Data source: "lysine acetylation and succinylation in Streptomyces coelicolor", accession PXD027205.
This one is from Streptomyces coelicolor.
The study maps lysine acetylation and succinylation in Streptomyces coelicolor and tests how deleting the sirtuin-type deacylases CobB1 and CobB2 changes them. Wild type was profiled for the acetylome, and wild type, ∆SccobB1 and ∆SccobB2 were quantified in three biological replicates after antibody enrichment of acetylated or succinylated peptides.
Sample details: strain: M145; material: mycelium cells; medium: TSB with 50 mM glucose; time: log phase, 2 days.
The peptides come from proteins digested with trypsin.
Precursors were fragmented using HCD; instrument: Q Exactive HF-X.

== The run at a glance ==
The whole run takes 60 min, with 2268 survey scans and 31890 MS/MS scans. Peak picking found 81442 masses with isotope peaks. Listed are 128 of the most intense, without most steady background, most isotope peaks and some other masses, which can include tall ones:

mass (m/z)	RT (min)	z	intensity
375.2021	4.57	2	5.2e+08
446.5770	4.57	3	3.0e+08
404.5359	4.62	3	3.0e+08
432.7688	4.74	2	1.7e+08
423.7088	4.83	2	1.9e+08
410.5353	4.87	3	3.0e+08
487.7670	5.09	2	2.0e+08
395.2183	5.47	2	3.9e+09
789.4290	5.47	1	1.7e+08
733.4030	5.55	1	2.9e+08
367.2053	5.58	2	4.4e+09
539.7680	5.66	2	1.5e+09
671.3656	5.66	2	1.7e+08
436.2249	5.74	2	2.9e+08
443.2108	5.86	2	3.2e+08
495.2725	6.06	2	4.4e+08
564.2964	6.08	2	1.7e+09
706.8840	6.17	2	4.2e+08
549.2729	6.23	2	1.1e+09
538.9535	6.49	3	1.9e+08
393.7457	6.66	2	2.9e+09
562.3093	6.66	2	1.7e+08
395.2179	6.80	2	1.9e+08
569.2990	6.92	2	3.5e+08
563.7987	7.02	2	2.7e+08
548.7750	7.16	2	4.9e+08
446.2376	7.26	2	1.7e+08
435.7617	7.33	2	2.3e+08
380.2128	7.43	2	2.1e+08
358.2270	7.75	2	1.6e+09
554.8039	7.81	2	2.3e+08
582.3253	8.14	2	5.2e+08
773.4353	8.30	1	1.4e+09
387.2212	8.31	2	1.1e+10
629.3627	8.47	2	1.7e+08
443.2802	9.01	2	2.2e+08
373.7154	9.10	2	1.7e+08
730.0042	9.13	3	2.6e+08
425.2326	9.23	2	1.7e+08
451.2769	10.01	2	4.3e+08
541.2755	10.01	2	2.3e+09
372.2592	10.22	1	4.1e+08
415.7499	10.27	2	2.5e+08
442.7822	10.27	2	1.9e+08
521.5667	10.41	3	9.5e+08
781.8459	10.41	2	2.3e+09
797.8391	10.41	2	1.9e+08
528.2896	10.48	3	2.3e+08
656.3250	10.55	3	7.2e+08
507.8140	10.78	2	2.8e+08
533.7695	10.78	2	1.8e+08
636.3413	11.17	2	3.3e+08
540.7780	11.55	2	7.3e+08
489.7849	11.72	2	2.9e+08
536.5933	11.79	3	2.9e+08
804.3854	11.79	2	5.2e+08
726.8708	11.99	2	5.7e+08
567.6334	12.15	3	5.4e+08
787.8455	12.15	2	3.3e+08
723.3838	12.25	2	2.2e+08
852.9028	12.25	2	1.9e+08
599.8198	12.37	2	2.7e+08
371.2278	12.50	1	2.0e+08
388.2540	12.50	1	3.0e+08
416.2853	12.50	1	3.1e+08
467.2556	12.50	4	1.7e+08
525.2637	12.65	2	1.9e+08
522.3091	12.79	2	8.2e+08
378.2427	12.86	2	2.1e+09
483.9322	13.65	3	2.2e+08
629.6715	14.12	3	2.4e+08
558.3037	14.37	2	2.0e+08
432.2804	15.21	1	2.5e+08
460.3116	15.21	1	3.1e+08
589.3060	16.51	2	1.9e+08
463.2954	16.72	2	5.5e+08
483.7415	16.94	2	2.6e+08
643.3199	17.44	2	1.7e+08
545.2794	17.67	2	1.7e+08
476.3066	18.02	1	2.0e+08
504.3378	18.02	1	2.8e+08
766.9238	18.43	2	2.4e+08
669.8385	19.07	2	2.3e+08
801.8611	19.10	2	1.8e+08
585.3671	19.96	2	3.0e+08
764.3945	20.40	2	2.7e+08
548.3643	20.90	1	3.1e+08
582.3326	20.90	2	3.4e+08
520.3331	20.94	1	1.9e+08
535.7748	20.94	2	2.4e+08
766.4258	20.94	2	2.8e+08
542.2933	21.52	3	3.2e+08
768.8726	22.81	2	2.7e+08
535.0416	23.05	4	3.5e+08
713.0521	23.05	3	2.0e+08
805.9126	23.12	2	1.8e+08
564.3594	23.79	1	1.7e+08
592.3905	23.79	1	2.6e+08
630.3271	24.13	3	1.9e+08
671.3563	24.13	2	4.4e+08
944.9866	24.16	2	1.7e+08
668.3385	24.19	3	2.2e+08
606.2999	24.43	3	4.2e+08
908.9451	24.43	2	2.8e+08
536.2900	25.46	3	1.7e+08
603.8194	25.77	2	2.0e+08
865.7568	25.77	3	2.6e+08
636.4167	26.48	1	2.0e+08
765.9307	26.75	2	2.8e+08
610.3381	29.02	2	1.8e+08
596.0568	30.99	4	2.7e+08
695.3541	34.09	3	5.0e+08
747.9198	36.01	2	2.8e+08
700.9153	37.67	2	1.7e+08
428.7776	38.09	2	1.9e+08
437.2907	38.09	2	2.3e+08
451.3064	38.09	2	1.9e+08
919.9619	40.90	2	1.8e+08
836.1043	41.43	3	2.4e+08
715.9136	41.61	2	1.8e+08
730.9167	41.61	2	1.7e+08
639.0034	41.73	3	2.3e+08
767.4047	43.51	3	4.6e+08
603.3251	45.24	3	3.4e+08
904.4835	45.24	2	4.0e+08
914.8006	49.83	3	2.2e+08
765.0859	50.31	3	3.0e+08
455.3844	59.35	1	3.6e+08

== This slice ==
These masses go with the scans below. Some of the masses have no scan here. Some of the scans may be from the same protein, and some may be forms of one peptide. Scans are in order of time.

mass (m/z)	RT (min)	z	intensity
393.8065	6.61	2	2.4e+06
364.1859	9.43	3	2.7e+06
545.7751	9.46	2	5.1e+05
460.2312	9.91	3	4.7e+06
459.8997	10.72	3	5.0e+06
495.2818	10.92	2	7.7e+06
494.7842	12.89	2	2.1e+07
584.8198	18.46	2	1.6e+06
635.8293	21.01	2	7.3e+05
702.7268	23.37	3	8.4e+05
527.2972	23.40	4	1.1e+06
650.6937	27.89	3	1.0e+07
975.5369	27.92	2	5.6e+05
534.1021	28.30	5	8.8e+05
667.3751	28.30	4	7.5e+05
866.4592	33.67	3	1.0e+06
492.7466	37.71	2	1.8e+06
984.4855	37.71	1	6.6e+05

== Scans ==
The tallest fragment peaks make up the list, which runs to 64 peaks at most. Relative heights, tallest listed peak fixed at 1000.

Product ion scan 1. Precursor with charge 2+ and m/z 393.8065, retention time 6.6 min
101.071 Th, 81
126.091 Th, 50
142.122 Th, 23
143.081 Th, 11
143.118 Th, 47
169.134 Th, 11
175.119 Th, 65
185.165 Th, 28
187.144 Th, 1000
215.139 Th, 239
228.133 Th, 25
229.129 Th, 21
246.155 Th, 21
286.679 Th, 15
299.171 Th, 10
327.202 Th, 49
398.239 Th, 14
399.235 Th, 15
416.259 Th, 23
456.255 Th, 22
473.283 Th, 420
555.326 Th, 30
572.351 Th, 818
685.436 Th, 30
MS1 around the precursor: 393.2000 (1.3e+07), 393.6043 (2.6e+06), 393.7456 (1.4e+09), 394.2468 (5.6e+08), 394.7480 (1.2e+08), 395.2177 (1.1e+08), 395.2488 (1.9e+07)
Peptide call: unknown

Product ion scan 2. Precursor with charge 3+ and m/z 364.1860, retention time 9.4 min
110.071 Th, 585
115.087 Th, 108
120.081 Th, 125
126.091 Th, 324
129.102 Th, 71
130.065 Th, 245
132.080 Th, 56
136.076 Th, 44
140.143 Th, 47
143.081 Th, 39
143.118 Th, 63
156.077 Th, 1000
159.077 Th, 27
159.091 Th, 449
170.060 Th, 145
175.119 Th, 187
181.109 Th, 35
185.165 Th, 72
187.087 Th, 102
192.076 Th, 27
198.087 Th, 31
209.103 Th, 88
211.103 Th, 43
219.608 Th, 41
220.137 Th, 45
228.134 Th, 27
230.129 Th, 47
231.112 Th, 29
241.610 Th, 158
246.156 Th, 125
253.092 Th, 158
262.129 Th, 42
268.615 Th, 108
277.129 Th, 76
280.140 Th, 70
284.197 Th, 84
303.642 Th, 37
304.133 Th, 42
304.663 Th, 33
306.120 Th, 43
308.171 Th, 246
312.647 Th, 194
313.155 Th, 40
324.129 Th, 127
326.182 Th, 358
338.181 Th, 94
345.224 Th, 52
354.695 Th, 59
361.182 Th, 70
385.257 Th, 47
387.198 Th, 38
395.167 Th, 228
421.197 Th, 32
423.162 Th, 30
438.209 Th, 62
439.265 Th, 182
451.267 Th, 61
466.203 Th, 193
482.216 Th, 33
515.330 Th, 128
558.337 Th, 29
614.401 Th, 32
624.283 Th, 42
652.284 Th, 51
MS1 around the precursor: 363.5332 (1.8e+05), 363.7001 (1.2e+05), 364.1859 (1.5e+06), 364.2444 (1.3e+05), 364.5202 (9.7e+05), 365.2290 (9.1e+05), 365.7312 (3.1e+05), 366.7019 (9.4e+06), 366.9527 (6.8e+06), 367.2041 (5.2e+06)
Peptide call: AAHDAWLK[Acetyl]H
Assignment confidence: 0.99
Other possibilities: -
Source protein: Globin (SCO2671, Q9L250)
Labelled peaks: 156.077 = y1 +H, 326.182 = y2 +K[Acetyl], 439.265 = y3 +L, 220.137 = y3++, 143.081 = b2 +AA, 280.140 = b3 +H, 395.167 = b4 +D, 198.087 = b4++, 466.203 = b5 +A, 652.284 = b6 +W, 308.171 = y2-H2O, 304.663 = y4-NH3++, 262.129 = b3-H2O, 115.087 = a2, 438.209 = a5, 624.283 = a6, 181.109 = internal AH-CO, 209.103 = internal AH, 253.092 = internal HD, 284.197 = internal LK[Acetyl], 324.129 = internal AHD, 110.071 = Imm-H, 126.091 = Imm-K(ac)-NH3, 143.118 = Imm-K(ac), 159.091 = Imm-W

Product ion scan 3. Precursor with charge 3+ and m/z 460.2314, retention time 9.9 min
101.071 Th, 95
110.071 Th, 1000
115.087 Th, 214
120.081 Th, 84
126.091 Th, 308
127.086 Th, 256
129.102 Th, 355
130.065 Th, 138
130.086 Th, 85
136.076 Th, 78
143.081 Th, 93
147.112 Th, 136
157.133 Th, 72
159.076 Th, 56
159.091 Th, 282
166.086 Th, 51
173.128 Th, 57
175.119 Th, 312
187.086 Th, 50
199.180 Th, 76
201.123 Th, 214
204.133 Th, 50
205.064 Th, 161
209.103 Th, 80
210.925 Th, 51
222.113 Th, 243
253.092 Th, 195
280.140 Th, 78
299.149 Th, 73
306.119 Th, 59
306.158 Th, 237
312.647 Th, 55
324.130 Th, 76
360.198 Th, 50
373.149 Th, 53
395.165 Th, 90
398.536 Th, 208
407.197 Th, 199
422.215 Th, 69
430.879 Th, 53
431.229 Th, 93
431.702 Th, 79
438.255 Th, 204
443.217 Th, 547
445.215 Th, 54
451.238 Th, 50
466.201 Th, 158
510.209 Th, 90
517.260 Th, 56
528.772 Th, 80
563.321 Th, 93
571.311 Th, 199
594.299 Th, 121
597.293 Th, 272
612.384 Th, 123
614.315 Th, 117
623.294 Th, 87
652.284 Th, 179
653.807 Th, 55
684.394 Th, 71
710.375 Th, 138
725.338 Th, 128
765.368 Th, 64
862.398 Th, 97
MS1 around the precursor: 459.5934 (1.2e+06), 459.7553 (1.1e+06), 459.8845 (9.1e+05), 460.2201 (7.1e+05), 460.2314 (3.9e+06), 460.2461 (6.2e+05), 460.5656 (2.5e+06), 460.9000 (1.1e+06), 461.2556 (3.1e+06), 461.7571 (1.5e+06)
Against scan 2, this peptide measures about 288.14 Da heavier. The peaks in common include scan 2's b2, b3, b4, b5 and b6. Shifted by that mass: that scan's y2 to 614.315 (y4 here).
Peptide call: AAHDAWLK[Carbamyl]HMR
Assignment confidence: 0.90
Other possibilities: -
Source protein: Globin (SCO2671, Q9L250)
Labelled peaks: 175.119 = y1 +R, 306.158 = y2 +M, 443.217 = y3 +H, 222.113 = y3++, 614.315 = y4 +K[Carbamyl], 143.081 = b2 +AA, 280.140 = b3 +H, 395.165 = b4 +D, 466.201 = b5 +A, 652.284 = b6 +W, 765.368 = b7 +L, 597.293 = y4-NH3, 299.149 = y4-NH3++, 710.375 = y5-NH3, 115.087 = a2, 209.103 = internal AH, 253.092 = internal HD, 324.130 = internal AHD, 373.149 = internal DAW, 510.209 = internal HDAW, 110.071 = Imm-H, 159.091 = Imm-W

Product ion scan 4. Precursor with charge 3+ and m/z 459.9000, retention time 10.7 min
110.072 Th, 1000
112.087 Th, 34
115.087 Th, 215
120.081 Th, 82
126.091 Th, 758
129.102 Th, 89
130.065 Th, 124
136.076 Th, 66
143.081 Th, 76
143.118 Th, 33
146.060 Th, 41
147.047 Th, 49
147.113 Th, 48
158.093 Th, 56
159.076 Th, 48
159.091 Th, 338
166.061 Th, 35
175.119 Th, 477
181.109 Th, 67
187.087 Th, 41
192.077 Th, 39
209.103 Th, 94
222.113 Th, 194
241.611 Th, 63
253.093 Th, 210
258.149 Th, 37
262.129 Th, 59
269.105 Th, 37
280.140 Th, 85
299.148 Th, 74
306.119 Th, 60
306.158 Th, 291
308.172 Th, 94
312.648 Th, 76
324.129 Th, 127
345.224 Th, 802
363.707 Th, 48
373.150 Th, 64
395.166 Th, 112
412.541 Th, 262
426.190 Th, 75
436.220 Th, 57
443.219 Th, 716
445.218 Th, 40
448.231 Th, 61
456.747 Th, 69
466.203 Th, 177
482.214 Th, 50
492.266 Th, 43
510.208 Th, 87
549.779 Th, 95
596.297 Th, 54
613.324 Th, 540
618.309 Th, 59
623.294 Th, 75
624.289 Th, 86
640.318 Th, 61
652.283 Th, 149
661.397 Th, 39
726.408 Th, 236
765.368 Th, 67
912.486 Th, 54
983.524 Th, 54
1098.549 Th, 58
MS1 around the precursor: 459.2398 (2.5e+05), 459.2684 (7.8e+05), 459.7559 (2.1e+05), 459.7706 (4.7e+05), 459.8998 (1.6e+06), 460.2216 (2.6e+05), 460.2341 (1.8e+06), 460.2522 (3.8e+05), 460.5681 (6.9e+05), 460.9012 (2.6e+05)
Against scan 2, this peptide measures about 287.14 Da heavier. Recurring here: scan 2's b2, b3, b4, b5 and b6. Moved by the same mass, divided by the ion's charge: scan 2's y1 to 443.219 (y3 here), y2 to 613.324 (y4 here), y3 to 726.408 (y5 here), y3++ to 363.707 (y5++ here).
Peptide call: AAHDAWLK[Acetyl]HMR
Assignment confidence: 0.99
Other possibilities: -
Source protein: Globin (SCO2671, Q9L250)
Labelled peaks: 175.119 = y1 +R, 306.158 = y2 +M, 443.219 = y3 +H, 222.113 = y3++, 613.324 = y4 +K[Acetyl], 726.408 = y5 +L, 363.707 = y5++, 912.486 = y6 +W, 456.747 = y6++, 983.524 = y7 +A, 492.266 = y7++, 1098.549 = y8 +D, 549.779 = y8++, 618.309 = y9++ +H, 412.541 = y9+++, 436.220 = y10+++ +A, 143.081 = b2 +AA, 280.140 = b3 +H, 395.166 = b4 +D, 466.203 = b5 +A, 652.283 = b6 +W, 765.368 = b7 +L, 158.093 = y1-NH3, 426.190 = y3-NH3, 596.297 = y4-NH3, 448.231 = y6-NH3++, 262.129 = b3-H2O, 115.087 = a2, 624.289 = a6, 181.109 = internal AH-CO, 209.103 = internal AH, 253.093 = internal HD, 269.105 = internal HM, 308.172 = internal K[Acetyl]H, 324.129 = internal AHD, 373.150 = internal DAW, 510.208 = internal HDAW, 110.072 = Imm-H, 112.087 = Imm-R-NH3, 126.091 = Imm-K(ac)-NH3, 143.118 = Imm-K(ac), 159.091 = Imm-W

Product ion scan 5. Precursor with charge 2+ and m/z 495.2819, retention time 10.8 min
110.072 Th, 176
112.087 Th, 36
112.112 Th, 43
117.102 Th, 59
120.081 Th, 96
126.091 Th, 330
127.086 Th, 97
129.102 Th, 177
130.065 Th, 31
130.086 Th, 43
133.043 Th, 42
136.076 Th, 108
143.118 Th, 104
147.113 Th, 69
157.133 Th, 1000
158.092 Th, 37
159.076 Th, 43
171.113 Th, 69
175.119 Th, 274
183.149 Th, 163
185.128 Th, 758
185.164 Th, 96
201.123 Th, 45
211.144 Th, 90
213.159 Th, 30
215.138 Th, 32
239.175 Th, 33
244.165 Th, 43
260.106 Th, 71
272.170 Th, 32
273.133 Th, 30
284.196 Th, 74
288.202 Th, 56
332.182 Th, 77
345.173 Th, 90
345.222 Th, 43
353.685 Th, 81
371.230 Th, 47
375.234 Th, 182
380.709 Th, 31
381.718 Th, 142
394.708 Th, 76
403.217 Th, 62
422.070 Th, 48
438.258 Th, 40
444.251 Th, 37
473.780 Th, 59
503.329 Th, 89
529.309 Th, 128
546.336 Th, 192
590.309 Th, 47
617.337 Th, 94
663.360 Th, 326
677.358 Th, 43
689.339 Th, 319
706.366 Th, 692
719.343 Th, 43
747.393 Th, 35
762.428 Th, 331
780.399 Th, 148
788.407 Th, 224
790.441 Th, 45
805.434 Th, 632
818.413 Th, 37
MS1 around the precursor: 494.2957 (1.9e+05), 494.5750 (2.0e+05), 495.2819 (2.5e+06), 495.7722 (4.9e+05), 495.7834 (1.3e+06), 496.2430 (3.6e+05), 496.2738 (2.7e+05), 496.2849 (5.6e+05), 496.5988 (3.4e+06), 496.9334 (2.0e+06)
Peptide call: ALVC[Carbamidomethyl]K[Carbamyl]SLR
Assignment confidence: 0.90
Other possibilities: -
Source protein: Phosphoribosylaminoimidazole-succinocarboxamide synthase (purC, Q9RKL1)
Labelled peaks: 175.119 = y1 +R, 288.202 = y2 +L, 375.234 = y3 +S, 546.336 = y4 +K[Carbamyl], 706.366 = y5 +C[Carbamidomethyl], 353.685 = y5++, 805.434 = y6 +V, 403.217 = y6++, 185.128 = b2 +AL, 284.196 = b3 +V, 158.092 = y1-NH3, 529.309 = y4-NH3, 689.339 = y5-NH3, 345.173 = y5-NH3++, 788.407 = y6-NH3, 394.708 = y6-NH3++, 157.133 = a2, 185.164 = internal LV-CO, 201.123 = internal SL, 213.159 = internal LV, 260.106 = internal VC[Carbamidomethyl], 112.087 = Imm-R-NH3, 133.043 = Imm-C(cam)

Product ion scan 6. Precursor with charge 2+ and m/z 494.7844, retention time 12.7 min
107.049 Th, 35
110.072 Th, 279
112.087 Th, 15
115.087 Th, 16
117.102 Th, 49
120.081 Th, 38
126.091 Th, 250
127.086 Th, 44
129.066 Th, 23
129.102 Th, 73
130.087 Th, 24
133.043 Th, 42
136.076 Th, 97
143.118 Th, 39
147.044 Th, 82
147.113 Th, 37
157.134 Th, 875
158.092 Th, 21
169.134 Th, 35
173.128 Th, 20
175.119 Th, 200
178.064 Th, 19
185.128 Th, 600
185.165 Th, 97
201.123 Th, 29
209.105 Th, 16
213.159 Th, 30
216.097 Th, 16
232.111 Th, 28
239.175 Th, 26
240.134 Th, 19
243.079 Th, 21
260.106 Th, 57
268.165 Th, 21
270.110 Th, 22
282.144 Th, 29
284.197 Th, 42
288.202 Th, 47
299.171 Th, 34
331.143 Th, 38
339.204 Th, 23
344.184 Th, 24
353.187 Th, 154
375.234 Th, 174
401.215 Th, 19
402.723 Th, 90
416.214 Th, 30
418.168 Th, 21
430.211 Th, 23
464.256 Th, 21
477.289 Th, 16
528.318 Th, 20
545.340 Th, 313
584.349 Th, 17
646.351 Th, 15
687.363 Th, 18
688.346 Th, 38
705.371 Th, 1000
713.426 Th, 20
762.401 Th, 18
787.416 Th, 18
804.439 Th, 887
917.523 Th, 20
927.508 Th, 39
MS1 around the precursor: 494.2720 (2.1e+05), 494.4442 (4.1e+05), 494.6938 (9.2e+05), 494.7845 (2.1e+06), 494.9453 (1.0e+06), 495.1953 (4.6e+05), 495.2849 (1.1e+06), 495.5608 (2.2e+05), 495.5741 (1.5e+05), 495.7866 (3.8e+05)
Compared with scan 5, this peptide measures about 1.00 Da lighter. Shared peaks include scan 5's b2, b3, y1, y2 and y3. Shifted by that mass, divided by the ion's charge: that scan's y4 to 545.340, y5 to 705.371, y5++ to 353.187, y6 to 804.439, y6++ to 402.723.
Peptide call: ALVC[Carbamidomethyl]K[Acetyl]SLR
Assignment confidence: 0.99
Other possibilities: -
Source protein: Phosphoribosylaminoimidazole-succinocarboxamide synthase (purC, Q9RKL1)
Labelled peaks: 175.119 = y1 +R, 288.202 = y2 +L, 375.234 = y3 +S, 545.340 = y4 +K[Acetyl], 705.371 = y5 +C[Carbamidomethyl], 353.187 = y5++, 804.439 = y6 +V, 402.723 = y6++, 917.523 = y7 +L, 185.128 = b2 +AL, 284.197 = b3 +V, 158.092 = y1-NH3, 528.318 = y4-NH3, 687.363 = y5-H2O, 688.346 = y5-NH3, 344.184 = y5-H2O++, 787.416 = y6-NH3, 157.134 = a2, 173.128 = internal SL-CO, 185.165 = internal LV-CO, 201.123 = internal SL, 213.159 = internal LV, 232.111 = internal VC[Carbamidomethyl]-CO, 260.106 = internal VC[Carbamidomethyl], 331.143 = internal C[Carbamidomethyl]K[Acetyl], 430.211 = internal VC[Carbamidomethyl]K[Acetyl], 112.087 = Imm-R-NH3, 126.091 = Imm-K(ac)-NH3, 133.043 = Imm-C(cam), 143.118 = Imm-K(ac)

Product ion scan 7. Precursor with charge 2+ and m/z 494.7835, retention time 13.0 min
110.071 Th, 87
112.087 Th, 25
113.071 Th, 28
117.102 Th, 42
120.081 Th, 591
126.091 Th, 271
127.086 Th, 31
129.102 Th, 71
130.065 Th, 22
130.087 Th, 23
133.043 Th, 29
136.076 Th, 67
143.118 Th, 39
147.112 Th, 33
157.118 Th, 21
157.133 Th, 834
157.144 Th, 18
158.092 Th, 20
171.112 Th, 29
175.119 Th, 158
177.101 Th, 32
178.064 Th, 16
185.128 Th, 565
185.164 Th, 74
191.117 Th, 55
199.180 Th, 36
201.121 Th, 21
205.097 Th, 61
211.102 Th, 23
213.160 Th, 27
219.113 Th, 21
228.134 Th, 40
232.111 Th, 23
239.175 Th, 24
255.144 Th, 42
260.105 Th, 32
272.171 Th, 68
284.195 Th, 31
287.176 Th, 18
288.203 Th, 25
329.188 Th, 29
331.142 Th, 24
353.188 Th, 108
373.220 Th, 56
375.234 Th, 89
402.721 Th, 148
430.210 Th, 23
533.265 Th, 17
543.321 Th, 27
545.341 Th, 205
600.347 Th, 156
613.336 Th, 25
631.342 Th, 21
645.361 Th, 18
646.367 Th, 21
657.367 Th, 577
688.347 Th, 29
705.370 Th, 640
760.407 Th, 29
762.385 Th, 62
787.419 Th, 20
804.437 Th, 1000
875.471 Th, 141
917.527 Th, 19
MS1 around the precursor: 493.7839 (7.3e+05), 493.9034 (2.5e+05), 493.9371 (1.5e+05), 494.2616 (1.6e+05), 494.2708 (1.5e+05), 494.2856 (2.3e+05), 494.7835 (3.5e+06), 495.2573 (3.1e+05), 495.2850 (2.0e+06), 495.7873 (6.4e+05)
The same precursor as scan 6 and at about the same time. Shared peaks include scan 6's y2, y3, y4, y5, y5++, y6, y6++ and y7.
Peptide call: ALVC[Carbamidomethyl]K[Acetyl]SLR
Assignment confidence: 0.99
Other possibilities: -
Source protein: Phosphoribosylaminoimidazole-succinocarboxamide synthase (purC, Q9RKL1)
Labelled peaks: 175.119 = y1 +R, 288.203 = y2 +L, 375.234 = y3 +S, 545.341 = y4 +K[Acetyl], 705.370 = y5 +C[Carbamidomethyl], 353.188 = y5++, 804.437 = y6 +V, 402.721 = y6++, 917.527 = y7 +L, 185.128 = b2 +AL, 284.195 = b3 +V, 158.092 = y1-NH3, 688.347 = y5-NH3, 787.419 = y6-NH3, 157.133 = a2, 185.164 = internal LV-CO, 201.121 = internal SL, 213.160 = internal LV, 232.111 = internal VC[Carbamidomethyl]-CO, 260.105 = internal VC[Carbamidomethyl], 331.142 = internal C[Carbamidomethyl]K[Acetyl], 430.210 = internal VC[Carbamidomethyl]K[Acetyl], 112.087 = Imm-R-NH3, 126.091 = Imm-K(ac)-NH3, 133.043 = Imm-C(cam), 143.118 = Imm-K(ac)

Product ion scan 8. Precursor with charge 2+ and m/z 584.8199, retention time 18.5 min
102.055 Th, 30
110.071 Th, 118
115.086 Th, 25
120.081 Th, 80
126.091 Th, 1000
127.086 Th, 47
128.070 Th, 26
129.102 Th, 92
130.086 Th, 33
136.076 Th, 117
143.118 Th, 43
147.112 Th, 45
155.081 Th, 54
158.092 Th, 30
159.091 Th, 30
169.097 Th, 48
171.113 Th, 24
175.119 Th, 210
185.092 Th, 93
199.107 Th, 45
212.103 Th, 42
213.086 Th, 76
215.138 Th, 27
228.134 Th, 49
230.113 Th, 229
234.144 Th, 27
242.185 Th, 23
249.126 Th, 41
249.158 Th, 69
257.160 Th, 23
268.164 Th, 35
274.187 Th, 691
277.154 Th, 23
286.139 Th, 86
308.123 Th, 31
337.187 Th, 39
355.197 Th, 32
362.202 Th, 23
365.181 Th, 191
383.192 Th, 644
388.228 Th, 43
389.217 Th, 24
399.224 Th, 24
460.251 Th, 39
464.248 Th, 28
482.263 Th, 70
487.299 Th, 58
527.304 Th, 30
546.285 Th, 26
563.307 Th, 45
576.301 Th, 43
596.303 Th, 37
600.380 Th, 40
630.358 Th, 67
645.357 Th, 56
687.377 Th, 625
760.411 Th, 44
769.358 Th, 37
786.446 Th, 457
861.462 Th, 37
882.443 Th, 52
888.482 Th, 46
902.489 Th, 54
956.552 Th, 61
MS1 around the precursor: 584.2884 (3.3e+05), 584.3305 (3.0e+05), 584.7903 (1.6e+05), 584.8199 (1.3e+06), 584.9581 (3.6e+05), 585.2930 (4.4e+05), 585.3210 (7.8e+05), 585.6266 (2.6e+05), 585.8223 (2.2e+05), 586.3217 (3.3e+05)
Peptide call: unidentified

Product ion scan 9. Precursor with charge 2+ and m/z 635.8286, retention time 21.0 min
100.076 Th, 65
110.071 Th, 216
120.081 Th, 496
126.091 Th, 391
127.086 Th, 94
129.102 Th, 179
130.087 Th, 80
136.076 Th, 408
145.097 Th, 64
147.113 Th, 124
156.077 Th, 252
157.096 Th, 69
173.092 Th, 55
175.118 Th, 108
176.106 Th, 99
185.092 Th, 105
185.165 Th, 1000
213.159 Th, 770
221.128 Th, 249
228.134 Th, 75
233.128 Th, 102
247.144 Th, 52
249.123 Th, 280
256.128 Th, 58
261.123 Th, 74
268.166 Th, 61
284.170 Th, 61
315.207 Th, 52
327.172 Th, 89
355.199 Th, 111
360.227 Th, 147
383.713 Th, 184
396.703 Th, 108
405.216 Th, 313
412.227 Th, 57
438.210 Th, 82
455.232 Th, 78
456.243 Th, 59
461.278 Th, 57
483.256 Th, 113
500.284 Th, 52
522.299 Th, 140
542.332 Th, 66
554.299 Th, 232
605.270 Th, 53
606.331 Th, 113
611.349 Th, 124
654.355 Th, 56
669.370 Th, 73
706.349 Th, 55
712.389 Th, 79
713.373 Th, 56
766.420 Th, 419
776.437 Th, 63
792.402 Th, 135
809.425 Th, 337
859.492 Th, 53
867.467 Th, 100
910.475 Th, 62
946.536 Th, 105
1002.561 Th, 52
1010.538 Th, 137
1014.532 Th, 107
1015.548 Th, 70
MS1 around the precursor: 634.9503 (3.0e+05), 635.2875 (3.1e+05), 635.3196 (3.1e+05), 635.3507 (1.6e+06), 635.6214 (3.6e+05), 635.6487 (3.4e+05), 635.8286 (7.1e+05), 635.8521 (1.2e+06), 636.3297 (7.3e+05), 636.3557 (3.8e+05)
Peptide call: YPSFK[Acetyl]GIM[Oxidation]AAK
Assignment confidence: 0.99
Other possibilities: -
Source protein: Electron transfer flavoprotein subunit beta (SCO1082, Q9K417)
Labelled peaks: 147.113 = y1 +K, 606.331 = y6, 776.437 = y7 +K[Acetyl], 1010.538 = y9 +SF, 554.299 = y10++ +P, 261.123 = b2 +YP, 129.102 = y1-H2O, 130.087 = y1-NH3, 542.332 = y6-CH4SO, 946.536 = y9-CH4SO, 522.299 = y10-CH4SO++, 233.128 = a2, 120.081 = Imm-F, 126.091 = Imm-K(ac)-NH3, 136.076 = Imm-Y

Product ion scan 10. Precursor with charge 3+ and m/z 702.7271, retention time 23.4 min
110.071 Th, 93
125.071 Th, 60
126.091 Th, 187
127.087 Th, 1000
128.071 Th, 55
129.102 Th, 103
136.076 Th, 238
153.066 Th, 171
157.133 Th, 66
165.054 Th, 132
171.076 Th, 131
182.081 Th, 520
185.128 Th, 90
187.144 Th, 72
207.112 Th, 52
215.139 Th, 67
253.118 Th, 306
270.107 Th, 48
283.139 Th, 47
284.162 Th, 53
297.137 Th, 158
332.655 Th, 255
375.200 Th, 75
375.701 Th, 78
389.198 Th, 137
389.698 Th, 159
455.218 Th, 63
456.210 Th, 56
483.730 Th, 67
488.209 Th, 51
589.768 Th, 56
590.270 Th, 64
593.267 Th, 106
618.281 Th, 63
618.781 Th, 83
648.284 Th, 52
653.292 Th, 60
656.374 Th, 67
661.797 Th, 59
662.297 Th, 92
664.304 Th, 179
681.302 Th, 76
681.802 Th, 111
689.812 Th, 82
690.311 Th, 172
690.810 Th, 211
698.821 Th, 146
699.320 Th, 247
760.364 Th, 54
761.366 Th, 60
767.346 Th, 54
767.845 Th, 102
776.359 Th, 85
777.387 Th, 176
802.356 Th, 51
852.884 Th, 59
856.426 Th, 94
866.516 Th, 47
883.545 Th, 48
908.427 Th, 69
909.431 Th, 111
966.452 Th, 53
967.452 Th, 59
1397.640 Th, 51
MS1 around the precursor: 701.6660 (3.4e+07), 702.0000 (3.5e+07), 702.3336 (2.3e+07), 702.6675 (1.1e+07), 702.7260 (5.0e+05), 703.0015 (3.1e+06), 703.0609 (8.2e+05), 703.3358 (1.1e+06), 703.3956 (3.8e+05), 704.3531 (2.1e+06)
Peptide call: RIELGSPIK[Acetyl]TLGAHETSVR
Assignment confidence: 0.60
Other possibilities: -
Source protein: Large ribosomal subunit protein bL9 (rplI, Q9X8U5), if the peptide is right
Labelled peaks: 856.426 = y8, 656.374 = b6, 866.516 = b8 +PI, 127.087 = b2-NH3++, 110.071 = Imm-H, 126.091 = Imm-K(ac)-NH3

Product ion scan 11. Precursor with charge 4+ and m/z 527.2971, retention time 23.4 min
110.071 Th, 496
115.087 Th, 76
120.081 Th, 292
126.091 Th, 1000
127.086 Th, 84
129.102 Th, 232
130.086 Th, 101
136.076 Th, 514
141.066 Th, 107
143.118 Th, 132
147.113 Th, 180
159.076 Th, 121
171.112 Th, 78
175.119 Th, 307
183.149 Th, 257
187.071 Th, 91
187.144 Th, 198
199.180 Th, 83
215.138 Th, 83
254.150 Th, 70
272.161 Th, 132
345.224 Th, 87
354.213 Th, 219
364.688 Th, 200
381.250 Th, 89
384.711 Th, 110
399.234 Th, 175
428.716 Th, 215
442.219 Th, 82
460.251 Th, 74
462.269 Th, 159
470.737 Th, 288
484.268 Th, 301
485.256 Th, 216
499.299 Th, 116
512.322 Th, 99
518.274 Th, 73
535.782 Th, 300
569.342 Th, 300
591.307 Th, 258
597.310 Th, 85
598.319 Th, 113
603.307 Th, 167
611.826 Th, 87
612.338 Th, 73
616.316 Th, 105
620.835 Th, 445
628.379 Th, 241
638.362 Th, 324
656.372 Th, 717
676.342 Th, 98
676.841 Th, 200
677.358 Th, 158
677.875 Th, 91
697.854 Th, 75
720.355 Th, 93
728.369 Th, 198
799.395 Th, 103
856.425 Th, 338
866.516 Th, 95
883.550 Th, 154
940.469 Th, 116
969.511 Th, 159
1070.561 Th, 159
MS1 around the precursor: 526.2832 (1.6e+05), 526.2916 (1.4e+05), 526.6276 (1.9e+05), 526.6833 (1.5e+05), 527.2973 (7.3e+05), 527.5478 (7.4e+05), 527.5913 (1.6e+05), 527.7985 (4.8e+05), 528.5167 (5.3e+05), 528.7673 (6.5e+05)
Peptide call: RIELGSPIK[Acetyl]TLGAHETSVR
Assignment confidence: 0.99
Other possibilities: -
Source protein: Large ribosomal subunit protein bL9 (rplI, Q9X8U5)
Labelled peaks: 175.119 = y1 +R, 462.269 = y4 +TSV, 591.307 = y5 +E, 728.369 = y6 +H, 364.688 = y6++, 799.395 = y7 +A, 856.425 = y8 +G, 428.716 = y8++, 969.511 = y9 +L, 485.256 = y9++, 1070.561 = y10 +T, 535.782 = y10++, 620.835 = y11++ +K[Acetyl], 484.268 = y13+++ +PI, 399.234 = b3 +RIE, 512.322 = b4 +L, 569.342 = b5 +G, 656.372 = b6 +S, 866.516 = b8 +PI, 611.826 = y11-H2O++, 127.086 = b2-NH3++, 638.362 = b6-H2O, 628.379 = a6, 171.112 = internal LG, 187.144 = internal TL-CO, 215.138 = internal TL, 254.150 = internal K[Acetyl]T-H2O, 272.161 = internal K[Acetyl]T, 381.250 = internal PIK[Acetyl], 110.071 = Imm-H, 126.091 = Imm-K(ac)-NH3, 143.118 = Imm-K(ac)

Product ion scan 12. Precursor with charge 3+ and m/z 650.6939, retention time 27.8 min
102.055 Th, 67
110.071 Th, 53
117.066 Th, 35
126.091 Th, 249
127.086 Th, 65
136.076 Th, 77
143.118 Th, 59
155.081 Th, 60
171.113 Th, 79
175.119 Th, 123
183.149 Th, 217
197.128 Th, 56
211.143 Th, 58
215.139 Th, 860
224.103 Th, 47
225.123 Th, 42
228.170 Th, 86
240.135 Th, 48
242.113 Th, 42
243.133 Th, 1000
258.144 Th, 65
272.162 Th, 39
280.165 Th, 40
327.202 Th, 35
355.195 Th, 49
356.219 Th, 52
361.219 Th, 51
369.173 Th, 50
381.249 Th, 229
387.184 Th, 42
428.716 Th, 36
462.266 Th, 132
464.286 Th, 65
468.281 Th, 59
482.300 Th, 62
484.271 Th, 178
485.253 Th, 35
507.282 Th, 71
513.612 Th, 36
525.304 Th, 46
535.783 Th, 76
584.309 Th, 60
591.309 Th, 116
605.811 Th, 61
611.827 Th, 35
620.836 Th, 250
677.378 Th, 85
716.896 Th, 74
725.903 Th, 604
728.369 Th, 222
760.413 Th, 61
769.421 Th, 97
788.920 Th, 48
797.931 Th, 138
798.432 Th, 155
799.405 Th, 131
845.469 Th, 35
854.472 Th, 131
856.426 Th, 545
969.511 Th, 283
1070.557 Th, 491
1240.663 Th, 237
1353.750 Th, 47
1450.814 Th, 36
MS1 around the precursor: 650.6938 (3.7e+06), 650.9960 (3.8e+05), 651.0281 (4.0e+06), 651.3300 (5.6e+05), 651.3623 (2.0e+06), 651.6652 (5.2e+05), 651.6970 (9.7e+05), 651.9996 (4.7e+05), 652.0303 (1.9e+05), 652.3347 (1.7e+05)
Against scan 11, the neutral mass is about 156.10 Da lighter. Recurring here: that scan's y6, y7, y8, y8++, y9, y10, y10++ and y11++. Shifted by that mass: that scan's b3 to 243.133 (b2 here), b4 to 356.219 (b3 here).
Peptide call: IELGSPIK[Acetyl]TLGAHETSVR
Assignment confidence: 0.99
Other possibilities: -
Source protein: Large ribosomal subunit protein bL9 (rplI, Q9X8U5)
Labelled peaks: 175.119 = y1 +R, 361.219 = y3 +SV, 462.266 = y4 +T, 591.309 = y5 +E, 728.369 = y6 +H, 799.405 = y7 +A, 856.426 = y8 +G, 428.716 = y8++, 969.511 = y9 +L, 1070.557 = y10 +T, 535.783 = y10++, 1240.663 = y11 +K[Acetyl], 620.836 = y11++, 1353.750 = y12 +I, 677.378 = y12++, 725.903 = y13++ +P, 769.421 = y14++ +S, 797.931 = y15++ +G, 854.472 = y16++ +L, 243.133 = b2 +IE, 356.219 = b3 +L, 611.827 = y11-H2O++, 716.896 = y13-H2O++, 760.413 = y14-H2O++, 788.920 = y15-H2O++, 845.469 = y16-H2O++, 225.123 = b2-H2O, 215.139 = a2, 171.113 = internal LG, 183.149 = internal PI-CO, 211.143 = internal PI, 224.103 = internal GSP-H2O, 240.135 = internal LGS-H2O, 242.113 = internal GSP, 258.144 = internal LGS, 272.162 = internal K[Acetyl]T, 355.195 = internal LGSP, 381.249 = internal PIK[Acetyl], 387.184 = internal ELGS, 468.281 = internal SPIK[Acetyl], 482.300 = internal PIK[Acetyl]T, 102.055 = Imm-E, 110.071 = Imm-H, 126.091 = Imm-K(ac)-NH3, 143.118 = Imm-K(ac), 798.432 = y15++ 13C

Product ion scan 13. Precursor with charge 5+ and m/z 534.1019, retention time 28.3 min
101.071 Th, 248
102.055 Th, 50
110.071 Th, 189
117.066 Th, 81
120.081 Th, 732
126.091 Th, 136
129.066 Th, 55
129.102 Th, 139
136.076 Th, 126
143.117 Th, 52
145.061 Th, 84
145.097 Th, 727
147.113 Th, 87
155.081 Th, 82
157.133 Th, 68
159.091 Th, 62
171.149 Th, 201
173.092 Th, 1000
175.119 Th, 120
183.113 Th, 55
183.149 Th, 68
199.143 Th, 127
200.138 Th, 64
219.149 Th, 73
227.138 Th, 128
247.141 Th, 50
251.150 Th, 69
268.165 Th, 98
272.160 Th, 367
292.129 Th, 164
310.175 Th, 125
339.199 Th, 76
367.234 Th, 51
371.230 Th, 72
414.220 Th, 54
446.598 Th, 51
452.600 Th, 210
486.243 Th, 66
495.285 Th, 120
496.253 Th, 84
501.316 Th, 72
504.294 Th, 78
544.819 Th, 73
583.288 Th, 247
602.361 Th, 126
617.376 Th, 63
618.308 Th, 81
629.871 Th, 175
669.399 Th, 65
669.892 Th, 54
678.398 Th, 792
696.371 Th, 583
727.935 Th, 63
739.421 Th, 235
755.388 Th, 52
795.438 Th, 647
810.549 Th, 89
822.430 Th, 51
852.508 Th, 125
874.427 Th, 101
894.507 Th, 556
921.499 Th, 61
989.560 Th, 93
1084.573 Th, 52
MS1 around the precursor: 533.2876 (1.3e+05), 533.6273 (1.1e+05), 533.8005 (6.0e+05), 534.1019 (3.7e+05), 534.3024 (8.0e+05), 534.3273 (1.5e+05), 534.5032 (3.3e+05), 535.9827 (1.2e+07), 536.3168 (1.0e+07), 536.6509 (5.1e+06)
Peptide call: SGFVEKPEPIQVPGLVHLHTGK[Acetyl]VR
Assignment confidence: 0.99
Other possibilities: -
Source protein: Phosphoribosylaminoimidazole-succinocarboxamide synthase (purC, Q9RKL1)
Labelled peaks: 175.119 = y1 +R, 501.316 = y4 +GK[Acetyl]V, 602.361 = y5 +T, 739.421 = y6 +H, 247.141 = y6+++, 852.508 = y7 +L, 989.560 = y8 +H, 495.285 = y8++, 544.819 = y9++ +V, 629.871 = y11++ +GL, 678.398 = y12++ +P, 452.600 = y12+++, 727.935 = y13++ +V, 145.061 = b2 +SG, 292.129 = b3 +F, 874.427 = b8, 486.243 = b9++ +P, 1084.573 = b10 +I, 669.399 = y12-H2O++, 669.892 = y12-NH3++, 696.371 = b13-NH3++, 117.066 = a2, 155.081 = internal PG, 251.150 = internal HL, 268.165 = internal PGL, 339.199 = internal PIQ, 367.234 = internal VPGL, 504.294 = internal PGLVH, 617.376 = internal PGLVHL, 101.071 = Imm-Q, 102.055 = Imm-E, 110.071 = Imm-H, 120.081 = Imm-F, 126.091 = Imm-K(ac)-NH3, 143.117 = Imm-K(ac)
Likely interfering peptide: TAVVLSWYK [z=2] - 147.113 = y1, 173.092 = b2, 272.160 = b3, 310.175 = y2, 371.230 = b4, 496.253 = y3, 583.288 = y4, 795.438 = y6, 894.507 = y7

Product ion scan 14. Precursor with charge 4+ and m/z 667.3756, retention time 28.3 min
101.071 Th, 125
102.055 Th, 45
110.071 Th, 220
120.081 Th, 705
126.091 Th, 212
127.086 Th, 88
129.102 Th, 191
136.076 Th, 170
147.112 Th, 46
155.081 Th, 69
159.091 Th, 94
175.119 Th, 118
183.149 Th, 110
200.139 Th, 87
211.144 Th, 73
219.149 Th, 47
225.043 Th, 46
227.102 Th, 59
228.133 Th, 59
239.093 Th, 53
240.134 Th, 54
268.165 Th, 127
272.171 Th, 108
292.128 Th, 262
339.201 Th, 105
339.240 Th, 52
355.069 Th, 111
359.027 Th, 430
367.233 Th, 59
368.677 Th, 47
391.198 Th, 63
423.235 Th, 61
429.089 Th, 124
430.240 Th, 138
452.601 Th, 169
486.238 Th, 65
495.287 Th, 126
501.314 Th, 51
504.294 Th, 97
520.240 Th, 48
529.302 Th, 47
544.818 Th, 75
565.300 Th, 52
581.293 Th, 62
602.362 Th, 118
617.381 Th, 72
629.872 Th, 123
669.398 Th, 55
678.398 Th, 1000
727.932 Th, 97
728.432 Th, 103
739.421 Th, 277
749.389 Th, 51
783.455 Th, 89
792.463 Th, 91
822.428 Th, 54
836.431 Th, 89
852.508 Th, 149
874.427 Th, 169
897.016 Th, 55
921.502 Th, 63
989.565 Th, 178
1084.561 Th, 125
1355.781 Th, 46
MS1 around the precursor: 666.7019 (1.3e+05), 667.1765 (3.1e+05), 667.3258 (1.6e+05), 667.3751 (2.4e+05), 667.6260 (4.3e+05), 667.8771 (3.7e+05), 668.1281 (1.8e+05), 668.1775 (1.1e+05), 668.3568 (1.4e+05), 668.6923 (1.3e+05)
The same neutral mass as scan 13, at another charge and at about the same time. The peaks in common include scan 13's y7, y8, y8++, y9++, y11++, y12++, y12+++ and y13++.
Peptide call: SGFVEKPEPIQVPGLVHLHTGK[Acetyl]VR
Assignment confidence: 0.99
Other possibilities: -
Source protein: Phosphoribosylaminoimidazole-succinocarboxamide synthase (purC, Q9RKL1)
Labelled peaks: 175.119 = y1 +R, 501.314 = y4 +GK[Acetyl]V, 602.362 = y5 +T, 739.421 = y6 +H, 852.508 = y7 +L, 989.565 = y8 +H, 495.287 = y8++, 544.818 = y9++ +V, 629.872 = y11++ +GL, 1355.781 = y12 +P, 678.398 = y12++, 452.601 = y12+++, 727.932 = y13++ +V, 792.463 = y21+++, 292.128 = b3 +SGF, 391.198 = b4 +V, 520.240 = b5 +E, 874.427 = b8 +KPE, 486.238 = b9++ +P, 1084.561 = b10 +I, 669.398 = y12-H2O++, 783.455 = y14-NH3++, 127.086 = internal PG-CO, 155.081 = internal PG, 183.149 = internal PI-CO, 200.139 = internal QV-CO, 211.144 = internal PI, 227.102 = internal PE, 228.133 = internal QV, 268.165 = internal PGL, 339.201 = internal PIQ, 367.233 = internal VPGL, 504.294 = internal PGLVH, 565.300 = internal PEPIQ, 617.381 = internal PGLVHL, 101.071 = Imm-Q, 102.055 = Imm-E, 110.071 = Imm-H, 120.081 = Imm-F, 126.091 = Imm-K(ac)-NH3, 728.432 = y13++ 13C

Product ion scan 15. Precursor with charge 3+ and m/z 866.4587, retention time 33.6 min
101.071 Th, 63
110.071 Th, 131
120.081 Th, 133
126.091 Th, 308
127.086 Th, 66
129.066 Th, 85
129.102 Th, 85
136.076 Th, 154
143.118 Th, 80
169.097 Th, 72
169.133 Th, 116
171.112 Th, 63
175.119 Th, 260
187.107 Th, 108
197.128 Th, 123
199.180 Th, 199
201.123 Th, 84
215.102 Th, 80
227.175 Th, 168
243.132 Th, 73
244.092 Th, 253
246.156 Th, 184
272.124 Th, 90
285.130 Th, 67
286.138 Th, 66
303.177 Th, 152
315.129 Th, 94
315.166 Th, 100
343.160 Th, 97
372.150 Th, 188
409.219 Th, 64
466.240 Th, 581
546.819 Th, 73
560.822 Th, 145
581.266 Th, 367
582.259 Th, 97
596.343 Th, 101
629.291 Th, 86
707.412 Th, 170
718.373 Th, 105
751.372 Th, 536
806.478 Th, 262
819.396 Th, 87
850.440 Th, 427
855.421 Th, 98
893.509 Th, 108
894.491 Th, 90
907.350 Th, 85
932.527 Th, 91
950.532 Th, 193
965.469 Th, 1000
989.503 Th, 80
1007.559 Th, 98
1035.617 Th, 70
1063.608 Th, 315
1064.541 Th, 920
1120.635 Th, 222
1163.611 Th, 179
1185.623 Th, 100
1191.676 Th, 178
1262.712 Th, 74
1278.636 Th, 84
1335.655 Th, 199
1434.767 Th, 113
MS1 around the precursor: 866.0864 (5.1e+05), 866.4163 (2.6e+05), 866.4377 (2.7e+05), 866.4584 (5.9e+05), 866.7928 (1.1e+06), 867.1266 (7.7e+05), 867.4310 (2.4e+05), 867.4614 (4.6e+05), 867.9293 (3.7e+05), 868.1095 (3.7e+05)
Peptide call: IILTHEVSGLGAAGDVVDVK[Acetyl]DGYAR
Assignment confidence: 0.99
Other possibilities: -
Source protein: Large ribosomal subunit protein bL9 (rplI, Q9X8U5)
Labelled peaks: 175.119 = y1 +R, 246.156 = y2 +A, 409.219 = y3 +Y, 466.240 = y4 +G, 581.266 = y5 +D, 751.372 = y6 +K[Acetyl], 850.440 = y7 +V, 965.469 = y8 +D, 1064.541 = y9 +V, 1163.611 = y10 +V, 1278.636 = y11 +D, 1335.655 = y12 +G, 227.175 = b2 +II, 707.412 = b6, 806.478 = b7 +V, 893.509 = b8 +S, 950.532 = b9 +G, 1063.608 = b10 +L, 1120.635 = b11 +G, 560.822 = b11++, 1191.676 = b12 +A, 596.343 = b12++, 1262.712 = b13 +A, 1434.767 = b15 +GD, 932.527 = b9-H2O, 199.180 = a2, 1035.617 = a10, 101.071 = internal GA-CO, 129.066 = internal GA, 169.097 = internal VS-H2O, 171.112 = internal GL, 187.107 = internal VS, 215.102 = internal DV, 244.092 = internal AGD, 272.124 = internal GDV, 286.138 = internal K[Acetyl]D, 315.129 = internal AAGD, 315.166 = internal SGLG, 343.160 = internal K[Acetyl]DG, 110.071 = Imm-H, 126.091 = Imm-K(ac)-NH3, 136.076 = Imm-Y, 143.118 = Imm-K(ac)

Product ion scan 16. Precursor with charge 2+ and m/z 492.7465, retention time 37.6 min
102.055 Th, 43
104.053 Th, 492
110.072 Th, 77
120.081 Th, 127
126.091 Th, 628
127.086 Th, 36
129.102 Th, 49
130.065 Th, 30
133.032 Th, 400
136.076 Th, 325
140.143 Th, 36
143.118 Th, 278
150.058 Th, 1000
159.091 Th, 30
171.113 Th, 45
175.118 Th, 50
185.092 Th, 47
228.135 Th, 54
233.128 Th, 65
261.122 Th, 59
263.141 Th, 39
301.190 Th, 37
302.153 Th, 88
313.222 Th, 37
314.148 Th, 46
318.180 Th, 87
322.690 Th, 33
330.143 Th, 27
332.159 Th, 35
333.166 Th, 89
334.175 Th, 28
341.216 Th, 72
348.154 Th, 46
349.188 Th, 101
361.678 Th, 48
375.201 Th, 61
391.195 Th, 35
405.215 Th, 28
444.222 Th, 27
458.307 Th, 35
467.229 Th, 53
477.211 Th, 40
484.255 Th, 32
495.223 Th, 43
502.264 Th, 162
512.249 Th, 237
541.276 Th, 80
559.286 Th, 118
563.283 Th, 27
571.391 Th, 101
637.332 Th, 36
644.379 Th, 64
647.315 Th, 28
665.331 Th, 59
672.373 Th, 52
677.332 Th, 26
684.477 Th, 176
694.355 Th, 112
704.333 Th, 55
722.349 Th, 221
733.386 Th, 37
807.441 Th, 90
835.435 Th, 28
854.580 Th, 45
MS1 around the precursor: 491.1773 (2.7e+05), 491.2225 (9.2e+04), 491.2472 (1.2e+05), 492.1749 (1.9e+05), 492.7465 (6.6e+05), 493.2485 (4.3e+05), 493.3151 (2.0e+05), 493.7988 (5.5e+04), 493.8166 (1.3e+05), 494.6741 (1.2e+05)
Peptide call: YPSFK[Acetyl]GIM
Assignment confidence: 0.98
Other possibilities: -
Source protein: Electron transfer flavoprotein subunit beta (SCO1082, Q9K417)
Labelled peaks: 150.058 = y1 +M, 263.141 = y2 +I, 637.332 = y5 +FK[Acetyl]G, 261.122 = b2 +YP, 348.154 = b3 +S, 495.223 = b4 +F, 665.331 = b5 +K[Acetyl], 333.166 = b5++, 722.349 = b6 +G, 361.678 = b6++, 835.435 = b7 +I, 302.153 = y3-H2O, 330.143 = b3-H2O, 477.211 = b4-H2O, 647.315 = b5-H2O, 704.333 = b6-H2O, 233.128 = a2, 467.229 = a4, 694.355 = a6, 807.441 = a7, 171.113 = internal GI, 185.092 = internal PS, 228.135 = internal K[Acetyl]G, 314.148 = internal PSF-H2O, 318.180 = internal FK[Acetyl], 332.159 = internal PSF, 341.216 = internal K[Acetyl]GI, 375.201 = internal FK[Acetyl]G, 405.215 = internal SFK[Acetyl], 502.264 = internal PSFK[Acetyl], 559.286 = internal PSFK[Acetyl]G, 672.373 = internal PSFK[Acetyl]GI, 104.053 = Imm-M, 120.081 = Imm-F, 126.091 = Imm-K(ac)-NH3, 136.076 = Imm-Y, 143.118 = Imm-K(ac)

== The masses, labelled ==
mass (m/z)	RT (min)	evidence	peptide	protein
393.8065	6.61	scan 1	not assigned	-
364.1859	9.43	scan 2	AAHDAWLK[Acetyl]H	Globin (Q9L250)
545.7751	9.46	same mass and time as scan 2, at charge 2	AAHDAWLK[Acetyl]H	Globin (Q9L250)
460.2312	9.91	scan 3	AAHDAWLK[Carbamyl]HMR	Globin (Q9L250)
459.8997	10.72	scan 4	AAHDAWLK[Acetyl]HMR	Globin (Q9L250)
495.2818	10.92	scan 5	ALVC[Carbamidomethyl]K[Carbamyl]SLR	purC
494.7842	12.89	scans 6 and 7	ALVC[Carbamidomethyl]K[Acetyl]SLR	purC
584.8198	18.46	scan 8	not assigned	-
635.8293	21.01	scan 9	YPSFK[Acetyl]GIM[Oxidation]AAK	Electron transfer flavoprotein subunit beta (Q9K417)
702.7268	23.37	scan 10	RIELGSPIK[Acetyl]TLGAHETSVR (uncertain)	rplI, if the peptide is right
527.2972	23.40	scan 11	RIELGSPIK[Acetyl]TLGAHETSVR	rplI
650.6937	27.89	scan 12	IELGSPIK[Acetyl]TLGAHETSVR	rplI
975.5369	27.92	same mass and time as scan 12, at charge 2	IELGSPIK[Acetyl]TLGAHETSVR	rplI
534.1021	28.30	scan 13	SGFVEKPEPIQVPGLVHLHTGK[Acetyl]VR	purC
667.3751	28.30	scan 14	SGFVEKPEPIQVPGLVHLHTGK[Acetyl]VR	purC
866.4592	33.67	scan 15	IILTHEVSGLGAAGDVVDVK[Acetyl]DGYAR	rplI
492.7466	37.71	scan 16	YPSFK[Acetyl]GIM	Electron transfer flavoprotein subunit beta (Q9K417)
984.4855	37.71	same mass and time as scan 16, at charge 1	YPSFK[Acetyl]GIM	Electron transfer flavoprotein subunit beta (Q9K417)

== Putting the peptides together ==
- Scans 2, 3 and 4: 2 peptides of Globin (SCO2671, Q9L250). These scans cover residues 95-105 of its 137 residues.
- Scans 5, 6, 7, 13 and 14: 2 peptides of Phosphoribosylaminoimidazole-succinocarboxamide synthase (purC, Q9RKL1). These scans cover residues 2-25 and 97-104 of its 299 residues.
- Scans 9 and 16: 2 peptides of Electron transfer flavoprotein subunit beta (SCO1082, Q9K417). These scans cover residues 189-199 of its 262 residues.
- Scans 11, 12 and 15: 3 peptides of Large ribosomal subunit protein bL9 (rplI, Q9X8U5). These scans cover residues 3-27 and 114-132 of its 148 residues. Scan 10 may belong here too.